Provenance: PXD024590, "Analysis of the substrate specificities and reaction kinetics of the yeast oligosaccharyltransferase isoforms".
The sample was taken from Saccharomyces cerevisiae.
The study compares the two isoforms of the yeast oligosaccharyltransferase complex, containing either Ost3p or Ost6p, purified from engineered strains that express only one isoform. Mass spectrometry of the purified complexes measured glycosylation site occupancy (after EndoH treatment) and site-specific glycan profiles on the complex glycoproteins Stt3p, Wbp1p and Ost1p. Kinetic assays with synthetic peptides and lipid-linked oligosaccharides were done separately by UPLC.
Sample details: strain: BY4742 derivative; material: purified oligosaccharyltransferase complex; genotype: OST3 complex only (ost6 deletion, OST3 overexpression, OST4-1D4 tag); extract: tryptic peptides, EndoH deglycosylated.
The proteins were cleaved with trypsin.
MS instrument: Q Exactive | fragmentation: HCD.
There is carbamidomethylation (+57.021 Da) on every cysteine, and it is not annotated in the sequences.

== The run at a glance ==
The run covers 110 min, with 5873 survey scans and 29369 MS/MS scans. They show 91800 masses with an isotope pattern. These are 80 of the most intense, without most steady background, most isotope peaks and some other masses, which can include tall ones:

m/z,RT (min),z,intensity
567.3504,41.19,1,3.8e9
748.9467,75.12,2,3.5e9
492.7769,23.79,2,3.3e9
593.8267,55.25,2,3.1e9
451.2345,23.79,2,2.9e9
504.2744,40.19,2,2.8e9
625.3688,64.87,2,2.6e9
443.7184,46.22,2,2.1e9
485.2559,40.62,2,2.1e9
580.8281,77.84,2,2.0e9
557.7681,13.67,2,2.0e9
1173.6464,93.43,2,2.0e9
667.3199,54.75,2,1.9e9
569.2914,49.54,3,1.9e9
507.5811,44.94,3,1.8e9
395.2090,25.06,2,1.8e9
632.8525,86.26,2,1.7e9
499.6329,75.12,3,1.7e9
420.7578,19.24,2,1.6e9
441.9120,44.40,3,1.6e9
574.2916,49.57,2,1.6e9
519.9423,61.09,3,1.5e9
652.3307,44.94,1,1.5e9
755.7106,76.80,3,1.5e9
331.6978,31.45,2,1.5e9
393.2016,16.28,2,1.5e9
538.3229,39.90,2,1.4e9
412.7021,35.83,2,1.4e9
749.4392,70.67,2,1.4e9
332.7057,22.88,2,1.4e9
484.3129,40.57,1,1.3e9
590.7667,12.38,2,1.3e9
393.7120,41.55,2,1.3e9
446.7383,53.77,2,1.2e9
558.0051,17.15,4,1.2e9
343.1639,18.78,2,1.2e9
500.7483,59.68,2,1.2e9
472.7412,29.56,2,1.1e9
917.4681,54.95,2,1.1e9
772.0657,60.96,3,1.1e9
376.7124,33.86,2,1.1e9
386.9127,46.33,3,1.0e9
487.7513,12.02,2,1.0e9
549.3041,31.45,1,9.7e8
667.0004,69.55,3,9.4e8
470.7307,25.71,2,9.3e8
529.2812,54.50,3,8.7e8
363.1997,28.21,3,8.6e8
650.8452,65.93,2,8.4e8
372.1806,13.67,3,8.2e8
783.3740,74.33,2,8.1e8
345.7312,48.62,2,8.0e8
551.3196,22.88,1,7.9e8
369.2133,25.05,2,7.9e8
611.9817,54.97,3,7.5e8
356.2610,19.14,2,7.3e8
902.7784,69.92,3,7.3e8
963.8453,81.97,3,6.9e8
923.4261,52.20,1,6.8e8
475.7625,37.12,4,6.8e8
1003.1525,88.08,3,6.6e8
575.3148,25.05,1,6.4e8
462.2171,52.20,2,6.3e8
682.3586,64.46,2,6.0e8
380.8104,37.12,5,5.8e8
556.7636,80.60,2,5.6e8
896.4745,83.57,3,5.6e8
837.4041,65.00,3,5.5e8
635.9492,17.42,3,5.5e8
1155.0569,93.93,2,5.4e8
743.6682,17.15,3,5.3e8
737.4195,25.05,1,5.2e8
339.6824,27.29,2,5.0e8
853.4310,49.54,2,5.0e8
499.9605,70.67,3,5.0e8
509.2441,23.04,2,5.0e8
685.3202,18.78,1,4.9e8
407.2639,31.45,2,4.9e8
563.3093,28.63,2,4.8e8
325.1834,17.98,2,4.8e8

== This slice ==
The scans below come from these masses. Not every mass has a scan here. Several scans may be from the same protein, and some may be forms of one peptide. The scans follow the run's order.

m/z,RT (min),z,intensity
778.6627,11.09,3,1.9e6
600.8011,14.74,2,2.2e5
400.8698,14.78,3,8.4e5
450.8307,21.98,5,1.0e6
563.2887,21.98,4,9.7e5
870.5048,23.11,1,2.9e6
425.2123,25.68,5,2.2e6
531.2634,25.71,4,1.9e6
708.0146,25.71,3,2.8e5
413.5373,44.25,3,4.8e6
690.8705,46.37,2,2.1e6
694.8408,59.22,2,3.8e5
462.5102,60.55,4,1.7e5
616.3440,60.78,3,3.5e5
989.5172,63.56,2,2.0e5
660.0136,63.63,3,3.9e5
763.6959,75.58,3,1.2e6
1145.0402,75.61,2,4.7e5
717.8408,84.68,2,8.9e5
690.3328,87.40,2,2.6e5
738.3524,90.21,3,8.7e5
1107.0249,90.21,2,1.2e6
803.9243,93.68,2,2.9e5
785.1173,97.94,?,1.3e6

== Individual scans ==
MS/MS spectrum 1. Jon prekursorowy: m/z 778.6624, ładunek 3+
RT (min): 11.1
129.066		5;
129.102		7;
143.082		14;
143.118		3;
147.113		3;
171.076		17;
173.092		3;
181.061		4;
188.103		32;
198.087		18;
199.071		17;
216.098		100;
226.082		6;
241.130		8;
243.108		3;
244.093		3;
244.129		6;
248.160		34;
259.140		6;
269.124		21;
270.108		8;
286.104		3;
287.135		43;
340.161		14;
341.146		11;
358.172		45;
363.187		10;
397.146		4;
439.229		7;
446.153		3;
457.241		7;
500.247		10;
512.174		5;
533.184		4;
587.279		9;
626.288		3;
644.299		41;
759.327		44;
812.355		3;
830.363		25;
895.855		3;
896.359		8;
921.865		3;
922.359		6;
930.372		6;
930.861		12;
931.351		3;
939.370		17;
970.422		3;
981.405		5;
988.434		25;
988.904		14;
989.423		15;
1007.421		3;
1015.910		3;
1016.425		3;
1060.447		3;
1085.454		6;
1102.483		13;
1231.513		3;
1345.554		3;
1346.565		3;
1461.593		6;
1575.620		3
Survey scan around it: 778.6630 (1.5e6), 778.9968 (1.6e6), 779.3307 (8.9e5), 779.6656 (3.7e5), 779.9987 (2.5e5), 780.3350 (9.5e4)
Matched peaks: 129.102 (y1-18), 143.082 (int AA), 147.113 (y1), 173.092 (y3-18^2), 188.103 (a2), 198.087 (b2-18), 199.071 (b2-17), 216.098 (b2), 226.082 (int EN-18), 244.093 (int EN), 244.129 (int TAA), 248.160 (y2), 259.140 (a3), 269.124 (b3-18), 270.108 (b3-17), 287.135 (b3), 340.161 (b4-18), 341.146 (b4-17), 358.172 (b4), 363.187 (y3), 397.146 (int N[+0.9840]GSH), 439.229 (b5-18), 446.153 (int SEND), 457.241 (b5), 500.247 (y4), 587.279 (y5), 626.288 (y6-18), 644.299 (y6), 759.327 (y7), 812.355 (y8-18), 830.363 (y8), 895.855 (y17^2), 930.372 (y18-18^2), 930.861 (y18-17^2), 939.370 (y18^2), 970.422 (y10-18), 988.434 (y10), 988.904 (y19^2), 989.423 (b10), 1015.910 (y20-17^2), 1085.454 (b11-18), 1102.483 (y11), 1231.513 (y12), 1345.554 (y13), 1346.565 (y13 M+1)
Top hit: NTAAVSSENDNENGTAN[+0.9840]GSHDTK
Assignment confidence: 99%
Other contenders: none found
Protein: Zinc-regulated transporter 1 (ZRT1, P32804)

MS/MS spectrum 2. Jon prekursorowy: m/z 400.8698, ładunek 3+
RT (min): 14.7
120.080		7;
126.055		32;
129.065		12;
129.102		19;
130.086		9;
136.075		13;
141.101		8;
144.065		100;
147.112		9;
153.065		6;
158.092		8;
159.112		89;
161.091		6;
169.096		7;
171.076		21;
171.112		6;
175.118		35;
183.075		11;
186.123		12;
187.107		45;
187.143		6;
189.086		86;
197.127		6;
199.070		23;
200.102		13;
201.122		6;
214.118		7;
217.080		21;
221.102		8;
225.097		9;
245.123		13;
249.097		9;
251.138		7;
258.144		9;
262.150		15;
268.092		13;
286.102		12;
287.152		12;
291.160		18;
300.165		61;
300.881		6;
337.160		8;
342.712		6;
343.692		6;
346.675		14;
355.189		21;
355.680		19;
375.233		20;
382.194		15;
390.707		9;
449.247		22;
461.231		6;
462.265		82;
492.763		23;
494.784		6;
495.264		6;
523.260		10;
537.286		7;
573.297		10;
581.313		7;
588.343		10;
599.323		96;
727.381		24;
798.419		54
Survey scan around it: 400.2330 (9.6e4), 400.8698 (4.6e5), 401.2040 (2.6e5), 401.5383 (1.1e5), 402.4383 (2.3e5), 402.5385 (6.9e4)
Matched peaks: 158.092 (y1-17), 159.112 (int SV-28), 169.096 (int SV-18), 171.112 (int VA), 175.118 (y1), 187.107 (int SV), 189.086 (a2), 199.070 (b2-18), 200.102 (int AQ), 201.122 (int SI), 217.080 (b2), 225.097 (int HS), 245.123 (y2-17), 258.144 (int SVA), 262.150 (y2), 286.102 (b3-18), 291.160 (y5-18^2), 300.165 (y5^2), 337.160 (int AQH), 355.189 (y6-18^2), 355.680 (y6-17^2), 375.233 (y3), 390.707 (y7-18^2), 449.247 (y8^2), 462.265 (y4), 492.763 (y9^2), 581.313 (y5-18), 599.323 (y5), 727.381 (y6), 798.419 (y7)
Top hit: DTSVAQHSISR
Assignment confidence: 99%
Other contenders: none found
Protein: Probable zinc transporter MSC2 (MSC2, Q03455)

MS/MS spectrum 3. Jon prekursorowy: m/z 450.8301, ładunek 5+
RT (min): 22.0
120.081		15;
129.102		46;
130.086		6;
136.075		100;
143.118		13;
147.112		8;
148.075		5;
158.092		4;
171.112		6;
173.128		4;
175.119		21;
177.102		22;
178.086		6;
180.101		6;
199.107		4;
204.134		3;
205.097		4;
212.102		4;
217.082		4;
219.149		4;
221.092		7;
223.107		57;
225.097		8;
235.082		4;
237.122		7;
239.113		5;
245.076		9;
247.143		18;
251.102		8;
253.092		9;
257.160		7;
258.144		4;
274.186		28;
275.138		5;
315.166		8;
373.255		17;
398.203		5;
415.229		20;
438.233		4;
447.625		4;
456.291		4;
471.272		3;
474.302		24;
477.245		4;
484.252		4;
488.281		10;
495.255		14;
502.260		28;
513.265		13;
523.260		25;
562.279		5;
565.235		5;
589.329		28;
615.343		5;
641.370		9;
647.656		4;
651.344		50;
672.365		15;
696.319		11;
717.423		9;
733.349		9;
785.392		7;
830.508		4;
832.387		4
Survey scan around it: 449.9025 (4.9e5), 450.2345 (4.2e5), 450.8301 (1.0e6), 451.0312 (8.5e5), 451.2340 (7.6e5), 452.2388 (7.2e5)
Matched peaks: 136.075 (Imm-Y), 158.092 (y1-17), 175.119 (y1), 257.160 (y2-17), 258.144 (int GLS), 274.186 (y2), 275.138 (b2-17), 373.255 (y3), 438.233 (y11^3), 456.291 (y4-18), 471.272 (y8-18^2), 474.302 (y4), 589.329 (y5), 717.423 (y6), 830.508 (y7)
Top hit: KYGLSHDHTHDEIKDTVVR
Assignment confidence: 90%
Other contenders: none found
Protein: Zinc-regulated transporter 1 (ZRT1, P32804)

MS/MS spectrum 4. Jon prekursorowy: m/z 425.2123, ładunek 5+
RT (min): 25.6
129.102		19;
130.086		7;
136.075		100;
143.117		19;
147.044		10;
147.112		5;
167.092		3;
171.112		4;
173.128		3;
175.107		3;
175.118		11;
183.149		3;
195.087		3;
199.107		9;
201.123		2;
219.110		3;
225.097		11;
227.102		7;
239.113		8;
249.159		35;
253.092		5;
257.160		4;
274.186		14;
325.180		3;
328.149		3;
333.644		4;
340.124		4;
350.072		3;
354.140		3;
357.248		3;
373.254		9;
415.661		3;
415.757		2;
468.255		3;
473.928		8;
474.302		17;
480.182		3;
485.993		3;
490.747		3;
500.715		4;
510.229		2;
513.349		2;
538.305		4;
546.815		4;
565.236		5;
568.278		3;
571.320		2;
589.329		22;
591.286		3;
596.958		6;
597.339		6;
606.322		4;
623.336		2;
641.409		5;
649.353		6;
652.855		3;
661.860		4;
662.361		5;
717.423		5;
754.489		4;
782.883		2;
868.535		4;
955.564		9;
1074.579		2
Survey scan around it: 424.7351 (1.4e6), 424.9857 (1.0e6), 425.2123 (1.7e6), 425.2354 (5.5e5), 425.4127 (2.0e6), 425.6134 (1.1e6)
Against scan 3, the neutral mass is about 128.09 Da lighter. Shared peaks include scan 3's y1, y2, y3, y4, y5 and y6.
Matched peaks: 136.075 (Imm-Y), 143.117 (int GL-28), 171.112 (int GL), 173.128 (int LS-28), 175.118 (y1), 201.123 (int LS), 225.097 (int SH), 239.113 (int HT), 253.092 (int HD), 257.160 (y2-17), 274.186 (y2), 340.124 (int SHD), 354.140 (int DHT), 373.254 (y3), 415.757 (y7^2), 474.302 (y4), 571.320 (y5-18), 589.329 (y5), 596.958 (y15^3), 606.322 (y10^2), 717.423 (y6), 782.883 (y13^2), 1074.579 (y9)
Top hit: YGLSHDHTHDEIKDTVVR
Assignment confidence: 99%
Other contenders: none found
Protein: Zinc-regulated transporter 1 (ZRT1, P32804)
Likely interfering peptide: YIPETHSNLQRPIK [z=4] - 147.112 (y1), 357.248 (y3), 513.349 (y4), 641.409 (y5), 754.489 (y6), 868.535 (y7), 955.564 (y8)

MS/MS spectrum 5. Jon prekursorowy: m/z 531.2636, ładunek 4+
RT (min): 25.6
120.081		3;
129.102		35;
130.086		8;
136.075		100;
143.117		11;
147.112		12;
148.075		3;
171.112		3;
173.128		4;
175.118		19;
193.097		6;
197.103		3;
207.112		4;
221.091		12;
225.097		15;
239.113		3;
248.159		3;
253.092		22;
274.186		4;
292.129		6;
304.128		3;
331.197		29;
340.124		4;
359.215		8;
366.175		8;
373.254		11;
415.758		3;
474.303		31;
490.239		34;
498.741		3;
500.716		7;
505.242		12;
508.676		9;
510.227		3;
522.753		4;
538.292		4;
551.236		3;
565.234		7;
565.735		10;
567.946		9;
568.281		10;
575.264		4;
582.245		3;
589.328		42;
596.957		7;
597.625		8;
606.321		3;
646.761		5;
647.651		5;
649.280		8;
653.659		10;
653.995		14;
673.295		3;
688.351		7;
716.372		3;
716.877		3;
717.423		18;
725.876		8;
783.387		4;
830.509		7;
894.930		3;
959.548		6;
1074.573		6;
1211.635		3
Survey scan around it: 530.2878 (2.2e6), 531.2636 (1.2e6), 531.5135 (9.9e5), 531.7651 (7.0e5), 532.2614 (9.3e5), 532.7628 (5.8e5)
The same neutral mass as scan 4, at another charge and at about the same time. The peaks in common include that scan's y3, y4, y5, y6, y7^2, y9, y10^2 and y15^3.
Matched peaks: 136.075 (Imm-Y), 143.117 (int GL-28), 171.112 (int GL), 175.118 (y1), 193.097 (a2), 197.103 (int SH-28), 221.091 (b2), 225.097 (int SH), 239.113 (int HT), 253.092 (int HD), 274.186 (y2), 340.124 (int SHD), 359.215 (y6^2), 373.254 (y3), 415.758 (y7^2), 474.303 (y4), 567.946 (y14^3), 568.281 (y14^3 M+1), 582.245 (b10^2), 589.328 (y5), 596.957 (y15^3), 606.321 (y10^2), 646.761 (b11^2), 653.659 (y17^3), 653.995 (y17^3 M+1), 673.295 (b6), 716.372 (y12-18^2), 716.877 (y12-18^2 M+1), 717.423 (y6), 830.509 (y7), 894.930 (y15^2), 959.548 (y8), 1074.573 (y9), 1211.635 (y10)
Top hit: YGLSHDHTHDEIKDTVVR
Assignment confidence: 99%
Other contenders: none found
Protein: Zinc-regulated transporter 1 (ZRT1, P32804)

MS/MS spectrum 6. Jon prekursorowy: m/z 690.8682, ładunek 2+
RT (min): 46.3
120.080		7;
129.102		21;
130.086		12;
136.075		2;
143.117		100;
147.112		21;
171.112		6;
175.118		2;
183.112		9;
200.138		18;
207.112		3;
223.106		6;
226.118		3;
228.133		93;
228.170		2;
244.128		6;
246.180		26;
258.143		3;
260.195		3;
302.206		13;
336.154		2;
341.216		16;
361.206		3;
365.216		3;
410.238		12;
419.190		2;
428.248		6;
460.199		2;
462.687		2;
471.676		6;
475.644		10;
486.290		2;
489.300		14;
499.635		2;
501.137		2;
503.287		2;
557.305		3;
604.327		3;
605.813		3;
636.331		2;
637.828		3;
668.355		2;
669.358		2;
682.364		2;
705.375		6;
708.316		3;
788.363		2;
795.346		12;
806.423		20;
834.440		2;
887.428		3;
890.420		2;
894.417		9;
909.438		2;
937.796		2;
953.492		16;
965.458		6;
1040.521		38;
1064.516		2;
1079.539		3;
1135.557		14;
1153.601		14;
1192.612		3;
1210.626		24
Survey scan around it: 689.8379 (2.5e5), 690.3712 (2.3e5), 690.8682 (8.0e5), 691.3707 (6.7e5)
Matched peaks: no ion series assigned
Top hit: none found

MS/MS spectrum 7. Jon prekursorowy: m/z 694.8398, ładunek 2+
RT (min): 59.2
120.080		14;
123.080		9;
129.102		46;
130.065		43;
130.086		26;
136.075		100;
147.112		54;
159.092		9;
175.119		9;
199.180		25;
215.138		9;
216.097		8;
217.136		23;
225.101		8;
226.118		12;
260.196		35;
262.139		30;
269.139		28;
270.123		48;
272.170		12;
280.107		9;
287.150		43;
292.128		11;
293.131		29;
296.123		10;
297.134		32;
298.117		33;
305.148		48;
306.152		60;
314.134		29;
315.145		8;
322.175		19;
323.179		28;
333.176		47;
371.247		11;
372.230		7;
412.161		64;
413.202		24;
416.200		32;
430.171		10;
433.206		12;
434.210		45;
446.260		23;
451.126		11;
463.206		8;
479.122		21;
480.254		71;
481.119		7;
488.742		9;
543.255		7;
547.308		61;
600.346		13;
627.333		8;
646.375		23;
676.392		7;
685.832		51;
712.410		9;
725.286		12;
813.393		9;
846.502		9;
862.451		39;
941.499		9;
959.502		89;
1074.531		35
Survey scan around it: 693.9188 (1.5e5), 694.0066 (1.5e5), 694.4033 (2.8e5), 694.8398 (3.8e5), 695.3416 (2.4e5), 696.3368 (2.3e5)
Matched peaks: 129.102 (y1-18), 130.086 (y1-17), 147.112 (y1), 159.092 (Imm-W), 215.138 (int TL), 262.139 (y2), 287.150 (a2), 296.123 (int PSE-18), 297.134 (b2-18), 298.117 (b2-17), 314.134 (int PSE), 315.145 (b2), 333.176 (y3), 412.161 (b3-18), 413.202 (int PSEV), 430.171 (b3), 446.260 (y4), 480.254 (y9^2), 547.308 (y5), 627.333 (int PSEVTL), 646.375 (y6), 685.832 (prec-18^2), 725.286 (b6-18), 862.451 (y8), 941.499 (y9-18), 959.502 (y9), 1074.531 (y10)
Top hit: QWDPSEVTLADK
Assignment confidence: 99%
Other contenders: none found
Protein: Zinc-regulated transporter 1 (ZRT1, P32804)

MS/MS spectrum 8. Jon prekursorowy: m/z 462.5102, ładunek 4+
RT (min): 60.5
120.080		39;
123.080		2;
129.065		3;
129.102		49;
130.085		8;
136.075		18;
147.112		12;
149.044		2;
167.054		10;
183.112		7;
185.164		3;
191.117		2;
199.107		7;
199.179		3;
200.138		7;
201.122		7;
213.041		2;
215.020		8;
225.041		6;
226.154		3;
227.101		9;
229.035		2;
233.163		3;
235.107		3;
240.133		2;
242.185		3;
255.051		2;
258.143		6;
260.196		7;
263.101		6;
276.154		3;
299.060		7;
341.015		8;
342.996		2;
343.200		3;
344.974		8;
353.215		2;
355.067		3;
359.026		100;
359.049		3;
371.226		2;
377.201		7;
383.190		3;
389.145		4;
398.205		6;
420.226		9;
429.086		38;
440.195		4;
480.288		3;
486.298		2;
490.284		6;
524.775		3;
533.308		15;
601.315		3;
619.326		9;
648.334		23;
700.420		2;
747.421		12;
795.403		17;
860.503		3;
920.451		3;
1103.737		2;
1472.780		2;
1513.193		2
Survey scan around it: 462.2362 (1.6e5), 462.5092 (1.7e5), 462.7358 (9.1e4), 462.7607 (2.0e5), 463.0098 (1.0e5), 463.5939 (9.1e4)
Matched peaks: 129.102 (y1-18), 130.085 (y1-17), 136.075 (Imm-Y), 147.112 (y1), 242.185 (b2), 258.143 (y2-18), 276.154 (y2), 377.201 (y3), 480.288 (y8^2), 490.284 (y4), 601.315 (y5-18), 619.326 (y5), 747.421 (y6), 860.503 (y7)
Top hit: LKPEYQEVIKEITEK
Assignment confidence: 95%
Other contenders: none found
Protein: Squalene synthase ERG9 (ERG9, P29704)

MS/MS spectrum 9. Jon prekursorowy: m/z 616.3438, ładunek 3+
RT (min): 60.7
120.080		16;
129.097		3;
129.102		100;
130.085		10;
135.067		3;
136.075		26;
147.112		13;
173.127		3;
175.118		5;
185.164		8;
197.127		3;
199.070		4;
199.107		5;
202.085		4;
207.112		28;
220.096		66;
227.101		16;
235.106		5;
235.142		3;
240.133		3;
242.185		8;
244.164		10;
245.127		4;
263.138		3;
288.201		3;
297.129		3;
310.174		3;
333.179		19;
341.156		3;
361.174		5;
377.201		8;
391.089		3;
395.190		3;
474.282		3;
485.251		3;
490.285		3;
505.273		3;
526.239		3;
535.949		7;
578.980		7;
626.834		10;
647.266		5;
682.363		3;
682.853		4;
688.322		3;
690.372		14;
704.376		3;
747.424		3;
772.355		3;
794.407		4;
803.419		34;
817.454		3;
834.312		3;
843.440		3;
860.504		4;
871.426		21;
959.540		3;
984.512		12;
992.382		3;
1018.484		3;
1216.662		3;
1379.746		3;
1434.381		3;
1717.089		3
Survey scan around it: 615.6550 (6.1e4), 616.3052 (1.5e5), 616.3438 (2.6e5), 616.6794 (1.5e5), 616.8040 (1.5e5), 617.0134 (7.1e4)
Same neutral mass as scan 8, at another charge and at about the same time. The peaks in common include scan 8's b2, y1, y3, y4, y6 and y7.
Matched peaks: 129.102 (y1-18), 130.085 (y1-17), 136.075 (Imm-Y), 147.112 (y1), 242.185 (b2), 377.201 (y3), 485.251 (b8-18^2), 490.285 (y4), 535.949 (y13^3), 647.266 (int PEYQE), 690.372 (y11^2), 747.424 (y6), 794.407 (y13-18^2), 803.419 (y13^2), 860.504 (y7), 871.426 (b7-17), 1216.662 (y10), 1379.746 (y11)
Top hit: LKPEYQEVIKEITEK
Assignment confidence: 99%
Other contenders: none found
Protein: Squalene synthase ERG9 (ERG9, P29704)

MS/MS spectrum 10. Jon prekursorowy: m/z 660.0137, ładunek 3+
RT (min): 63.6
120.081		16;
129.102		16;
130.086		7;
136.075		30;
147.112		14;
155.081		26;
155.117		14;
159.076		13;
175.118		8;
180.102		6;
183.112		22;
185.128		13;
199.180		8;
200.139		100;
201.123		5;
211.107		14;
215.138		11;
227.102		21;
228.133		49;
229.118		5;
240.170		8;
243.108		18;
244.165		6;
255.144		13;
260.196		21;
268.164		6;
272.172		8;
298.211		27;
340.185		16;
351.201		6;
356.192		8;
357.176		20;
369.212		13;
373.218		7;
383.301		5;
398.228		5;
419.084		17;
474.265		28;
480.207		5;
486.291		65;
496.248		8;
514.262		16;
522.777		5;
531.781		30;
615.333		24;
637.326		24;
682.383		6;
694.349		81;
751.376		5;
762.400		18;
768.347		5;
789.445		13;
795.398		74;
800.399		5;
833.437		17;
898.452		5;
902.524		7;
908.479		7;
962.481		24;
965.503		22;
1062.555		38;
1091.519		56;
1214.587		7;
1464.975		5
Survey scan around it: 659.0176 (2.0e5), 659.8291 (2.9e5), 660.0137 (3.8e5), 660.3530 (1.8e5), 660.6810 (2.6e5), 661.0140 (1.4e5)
Matched peaks: 136.075 (Imm-Y), 159.076 (b2), 175.118 (y1), 244.165 (a3), 255.144 (y2-17), 268.164 (int PGI), 272.172 (y2), 356.192 (y3-17), 357.176 (int TTPG), 369.212 (int TPGI), 373.218 (y3), 474.265 (y4), 496.248 (b5-18), 514.262 (b5), 522.777 (y10-18^2), 531.781 (y10^2), 637.326 (y5), 694.349 (y6), 795.398 (y7), 898.452 (b9-18), 908.479 (y8), 965.503 (y9), 1062.555 (y10)
Top hit: SALNQISTTPGITGYTTPR
Assignment confidence: 99%
Other contenders: none found
Protein: Probable zinc transporter MSC2 (MSC2, Q03455)

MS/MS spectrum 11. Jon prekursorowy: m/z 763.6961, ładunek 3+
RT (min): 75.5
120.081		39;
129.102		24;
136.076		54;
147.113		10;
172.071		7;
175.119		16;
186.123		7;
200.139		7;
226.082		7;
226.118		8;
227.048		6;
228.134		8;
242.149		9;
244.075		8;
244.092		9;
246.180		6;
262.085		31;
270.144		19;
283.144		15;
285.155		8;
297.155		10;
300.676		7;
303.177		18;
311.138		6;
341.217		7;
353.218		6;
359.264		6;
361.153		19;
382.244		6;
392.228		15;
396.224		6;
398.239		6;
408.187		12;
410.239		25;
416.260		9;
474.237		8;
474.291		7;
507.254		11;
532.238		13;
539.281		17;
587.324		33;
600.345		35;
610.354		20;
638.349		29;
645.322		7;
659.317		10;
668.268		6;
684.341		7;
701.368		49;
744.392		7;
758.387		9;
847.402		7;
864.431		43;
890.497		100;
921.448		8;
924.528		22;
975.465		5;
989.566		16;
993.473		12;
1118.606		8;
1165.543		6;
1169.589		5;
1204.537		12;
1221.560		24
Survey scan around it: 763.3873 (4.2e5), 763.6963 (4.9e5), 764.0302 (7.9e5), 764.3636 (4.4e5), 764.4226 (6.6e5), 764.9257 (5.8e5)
Matched peaks: 120.081 (Imm-F), 136.076 (Imm-Y), 172.071 (int GN), 175.119 (y1), 200.139 (int NL-28), 226.082 (int NE-18), 228.134 (int NL), 242.149 (int LQ), 244.075 (b2-18), 244.092 (int NE), 262.085 (b2), 283.144 (int YF-28), 285.155 (int QGV), 303.177 (y3), 311.138 (int YF), 341.217 (int VLQ), 361.153 (b3), 398.239 (int VLQG), 416.260 (y4), 474.237 (b4), 587.324 (y6), 659.317 (b6), 684.341 (y7-17), 701.368 (y7), 758.387 (b7), 847.402 (y8-17), 864.431 (y8), 921.448 (b8), 975.465 (y9-18), 993.473 (y9), 1165.543 (b11-17), 1204.537 (y12-17), 1221.560 (y12)
Top hit: TCVLQGVYFGGNEYNGNLGAR
Assignment confidence: 99%
Other contenders: none found
Protein: Zinc-regulated transporter 1 (ZRT1, P32804)

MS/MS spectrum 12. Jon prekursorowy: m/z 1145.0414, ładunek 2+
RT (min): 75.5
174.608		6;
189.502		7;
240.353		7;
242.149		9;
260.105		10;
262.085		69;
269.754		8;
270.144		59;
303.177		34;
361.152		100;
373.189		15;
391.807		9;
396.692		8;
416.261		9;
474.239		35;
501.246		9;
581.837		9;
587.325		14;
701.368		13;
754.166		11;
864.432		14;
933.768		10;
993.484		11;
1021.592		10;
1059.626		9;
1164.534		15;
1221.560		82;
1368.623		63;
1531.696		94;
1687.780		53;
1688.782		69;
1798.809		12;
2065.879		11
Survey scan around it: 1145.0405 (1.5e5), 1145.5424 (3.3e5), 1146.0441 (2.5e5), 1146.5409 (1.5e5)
The same neutral mass as scan 11, in a different charge state and at about the same time. Recurring here: that scan's b4, y3, y4, y6, y7, y8, y9 and y12.
Matched peaks: 242.149 (int LQ), 260.105 (int CV), 262.085 (b2), 303.177 (y3), 361.152 (b3), 373.189 (int CVL), 416.261 (y4), 474.239 (b4), 501.246 (int CVLQ), 587.325 (y6), 701.368 (y7), 864.432 (y8), 993.484 (y9), 1164.534 (y11), 1221.560 (y12), 1368.623 (y13), 1531.696 (y14), 1687.780 (y16), 1688.782 (y16 M+1), 1798.809 (y17-17)
Top hit: TCVLQGVYFGGNEYNGNLGAR
Assignment confidence: 99%
Other contenders: none found
Protein: Zinc-regulated transporter 1 (ZRT1, P32804)

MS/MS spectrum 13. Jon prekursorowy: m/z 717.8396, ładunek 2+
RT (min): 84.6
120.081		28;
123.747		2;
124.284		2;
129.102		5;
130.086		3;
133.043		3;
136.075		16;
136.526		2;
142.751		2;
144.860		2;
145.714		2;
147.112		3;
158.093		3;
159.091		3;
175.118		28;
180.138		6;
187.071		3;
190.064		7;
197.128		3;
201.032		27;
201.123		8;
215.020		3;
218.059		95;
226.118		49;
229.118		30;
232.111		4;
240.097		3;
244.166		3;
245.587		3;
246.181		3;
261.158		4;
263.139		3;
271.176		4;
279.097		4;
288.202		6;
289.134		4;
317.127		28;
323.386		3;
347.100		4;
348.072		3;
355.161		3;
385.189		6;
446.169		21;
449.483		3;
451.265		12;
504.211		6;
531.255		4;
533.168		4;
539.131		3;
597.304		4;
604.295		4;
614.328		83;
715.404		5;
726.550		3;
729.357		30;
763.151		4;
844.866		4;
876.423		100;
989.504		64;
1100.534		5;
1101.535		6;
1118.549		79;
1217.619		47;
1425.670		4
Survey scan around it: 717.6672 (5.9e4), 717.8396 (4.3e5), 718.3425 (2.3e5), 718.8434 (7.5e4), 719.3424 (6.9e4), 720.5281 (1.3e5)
Matched peaks: 120.081 (Imm-F), 133.043 (Imm-C(cam)), 136.075 (Imm-Y), 158.093 (y1-17), 175.118 (y1), 190.064 (a2), 201.123 (int VE-28), 218.059 (b2), 229.118 (int VE), 261.158 (int IF), 271.176 (y2-17), 279.097 (int DY), 288.202 (y2), 289.134 (a3), 317.127 (b3), 446.169 (b4), 451.265 (y3), 597.304 (y4-17), 614.328 (y4), 729.357 (y5), 876.423 (y6), 989.504 (y7), 1100.534 (y8-18), 1101.535 (y8-18 M+1), 1118.549 (y8), 1217.619 (y9)
Top hit: GCVEIFDYYLR
Assignment confidence: 99%
Other contenders: none found
Protein: Squalene synthase ERG9 (ERG9, P29704)

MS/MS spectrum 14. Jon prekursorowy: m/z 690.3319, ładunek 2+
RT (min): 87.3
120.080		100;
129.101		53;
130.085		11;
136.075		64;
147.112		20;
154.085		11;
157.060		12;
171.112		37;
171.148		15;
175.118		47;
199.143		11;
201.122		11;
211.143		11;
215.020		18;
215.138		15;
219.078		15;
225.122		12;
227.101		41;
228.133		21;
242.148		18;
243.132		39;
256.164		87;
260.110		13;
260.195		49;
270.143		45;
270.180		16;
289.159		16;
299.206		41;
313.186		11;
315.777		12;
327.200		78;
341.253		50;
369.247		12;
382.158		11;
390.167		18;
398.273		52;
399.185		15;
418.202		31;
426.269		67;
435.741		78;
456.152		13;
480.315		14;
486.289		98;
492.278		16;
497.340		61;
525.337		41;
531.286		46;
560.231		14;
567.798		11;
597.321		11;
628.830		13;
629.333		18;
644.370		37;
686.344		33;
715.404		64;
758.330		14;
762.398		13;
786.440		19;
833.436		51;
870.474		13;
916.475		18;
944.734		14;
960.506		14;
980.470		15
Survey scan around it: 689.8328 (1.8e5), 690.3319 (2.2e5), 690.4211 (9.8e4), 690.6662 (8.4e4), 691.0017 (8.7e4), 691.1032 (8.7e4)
Matched peaks: no ion series assigned
Top hit: no confident match

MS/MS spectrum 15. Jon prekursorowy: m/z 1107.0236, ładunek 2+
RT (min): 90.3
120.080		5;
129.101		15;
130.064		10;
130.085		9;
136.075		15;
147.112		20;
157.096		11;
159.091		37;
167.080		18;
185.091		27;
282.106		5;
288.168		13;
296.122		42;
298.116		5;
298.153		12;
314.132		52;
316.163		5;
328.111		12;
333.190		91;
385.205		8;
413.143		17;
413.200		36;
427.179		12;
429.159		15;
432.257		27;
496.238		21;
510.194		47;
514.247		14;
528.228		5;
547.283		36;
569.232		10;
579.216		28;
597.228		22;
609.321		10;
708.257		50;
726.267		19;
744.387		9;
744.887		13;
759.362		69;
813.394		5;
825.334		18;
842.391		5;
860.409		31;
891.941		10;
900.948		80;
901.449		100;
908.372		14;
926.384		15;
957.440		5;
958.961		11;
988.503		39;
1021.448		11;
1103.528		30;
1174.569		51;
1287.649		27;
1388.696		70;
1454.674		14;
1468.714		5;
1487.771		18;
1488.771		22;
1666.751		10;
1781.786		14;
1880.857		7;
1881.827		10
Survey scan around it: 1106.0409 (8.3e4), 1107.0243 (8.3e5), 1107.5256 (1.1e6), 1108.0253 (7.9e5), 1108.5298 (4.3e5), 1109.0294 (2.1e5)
Matched peaks: 129.101 (y1-18), 130.085 (y1-17), 147.112 (y1), 157.096 (int PS-28), 159.091 (Imm-W), 167.080 (int PS-18), 185.091 (int PS), 296.122 (int PSE-18), 298.116 (b2), 314.132 (int PSE), 316.163 (y2-17), 328.111 (int PDD), 333.190 (y2), 413.143 (b3), 413.200 (int PSEV), 427.179 (int PDDV), 429.159 (int DPSE), 432.257 (y3), 510.194 (b4), 514.247 (int PSEVT), 547.283 (y4), 569.232 (a5), 579.216 (b5-18), 597.228 (b5), 708.257 (b6-18), 726.267 (b6), 744.387 (y13^2), 744.887 (y13^2 M+1), 759.362 (y6), 825.334 (b7), 842.391 (y7-18), 860.409 (y7), 891.941 (y16-18^2), 900.948 (y16^2), 901.449 (y16^2 M+1), 908.372 (b8-18), 926.384 (b8), 988.503 (y8), 1021.448 (b9-18), 1103.528 (y9), 1174.569 (y10), 1287.649 (y11), 1388.696 (y12), 1454.674 (b13), 1487.771 (y13), 1488.771 (y13 M+1), 1666.751 (b15), 1781.786 (b16), 1880.857 (b17)
Top hit: [-17.0265]-QWDPSEVTLADKTPDDVWK
Assignment confidence: 99%
Other contenders: none found
Protein: Zinc-regulated transporter 1 (ZRT1, P32804)

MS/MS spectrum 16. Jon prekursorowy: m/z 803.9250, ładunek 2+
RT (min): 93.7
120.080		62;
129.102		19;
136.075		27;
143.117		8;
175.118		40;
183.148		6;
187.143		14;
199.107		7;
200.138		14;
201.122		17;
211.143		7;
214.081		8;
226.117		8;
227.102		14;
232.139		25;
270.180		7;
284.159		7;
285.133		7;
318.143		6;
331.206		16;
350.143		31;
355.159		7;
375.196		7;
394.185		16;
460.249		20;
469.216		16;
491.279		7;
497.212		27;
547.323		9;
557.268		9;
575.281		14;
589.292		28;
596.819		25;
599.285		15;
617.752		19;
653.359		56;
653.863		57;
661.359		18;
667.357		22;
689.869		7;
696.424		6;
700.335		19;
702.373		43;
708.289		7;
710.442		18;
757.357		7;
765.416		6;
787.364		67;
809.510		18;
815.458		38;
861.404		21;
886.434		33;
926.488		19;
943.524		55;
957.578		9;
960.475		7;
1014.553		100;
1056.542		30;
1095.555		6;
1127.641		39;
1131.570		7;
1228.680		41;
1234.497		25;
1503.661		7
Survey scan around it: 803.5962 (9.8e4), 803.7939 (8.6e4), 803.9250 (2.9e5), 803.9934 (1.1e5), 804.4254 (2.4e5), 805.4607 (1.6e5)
Matched peaks: 120.080 (Imm-F), 175.118 (y1), 214.081 (b3-18), 232.139 (y2), 331.206 (y3), 460.249 (y4), 575.281 (b6-18), 589.292 (y5), 702.373 (y6), 815.458 (y7), 926.488 (y8-17), 943.524 (y8), 1014.553 (y9), 1127.641 (y10), 1228.680 (y11)
Top hit: GSSFTLAQLIEEVGR
Assignment confidence: 99%
Other contenders: none found
Protein: Uncharacterized protein YNR040W (YNR040W, P53736)

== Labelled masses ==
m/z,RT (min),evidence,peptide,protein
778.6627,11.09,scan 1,NTAAVSSENDNENGTAN[+0.9840]GSHDTK,ZRT1
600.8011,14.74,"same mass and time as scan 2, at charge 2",DTSVAQHSISR,MSC2
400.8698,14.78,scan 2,DTSVAQHSISR,MSC2
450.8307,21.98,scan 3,KYGLSHDHTHDEIKDTVVR,ZRT1
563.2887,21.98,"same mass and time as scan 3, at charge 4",KYGLSHDHTHDEIKDTVVR,ZRT1
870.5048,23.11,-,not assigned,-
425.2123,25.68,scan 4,YGLSHDHTHDEIKDTVVR,ZRT1
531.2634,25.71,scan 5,YGLSHDHTHDEIKDTVVR,ZRT1
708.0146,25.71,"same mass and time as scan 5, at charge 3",YGLSHDHTHDEIKDTVVR,ZRT1
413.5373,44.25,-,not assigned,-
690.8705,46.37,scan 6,not assigned,-
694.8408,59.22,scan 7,QWDPSEVTLADK,ZRT1
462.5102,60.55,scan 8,LKPEYQEVIKEITEK,ERG9
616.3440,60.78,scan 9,LKPEYQEVIKEITEK,ERG9
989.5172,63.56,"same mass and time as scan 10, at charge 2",SALNQISTTPGITGYTTPR,MSC2
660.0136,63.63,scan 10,SALNQISTTPGITGYTTPR,MSC2
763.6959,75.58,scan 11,TCVLQGVYFGGNEYNGNLGAR,ZRT1
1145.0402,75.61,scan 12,TCVLQGVYFGGNEYNGNLGAR,ZRT1
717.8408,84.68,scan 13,GCVEIFDYYLR,ERG9
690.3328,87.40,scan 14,not assigned,-
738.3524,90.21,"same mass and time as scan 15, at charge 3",[-17.0265]-QWDPSEVTLADKTPDDVWK,ZRT1
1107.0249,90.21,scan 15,[-17.0265]-QWDPSEVTLADKTPDDVWK,ZRT1
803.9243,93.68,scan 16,GSSFTLAQLIEEVGR,YNR040W
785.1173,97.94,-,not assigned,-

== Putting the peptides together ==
- Scans 1, 3, 4, 5, 7, 11, 12 and 15: 6 peptides of Zinc-regulated transporter 1 (ZRT1, P32804). These scans cover residues 11-50 and 154-195 of its 376 residues.
- Scans 2 and 10: 2 peptides of Probable zinc transporter MSC2 (MSC2, Q03455). These scans cover residues 206-216 and 598-616 of its 724 residues.
- Scans 8, 9 and 13: 2 peptides of Squalene synthase ERG9 (ERG9, P29704). These scans cover residues 136-150 and 340-350 of its 444 residues.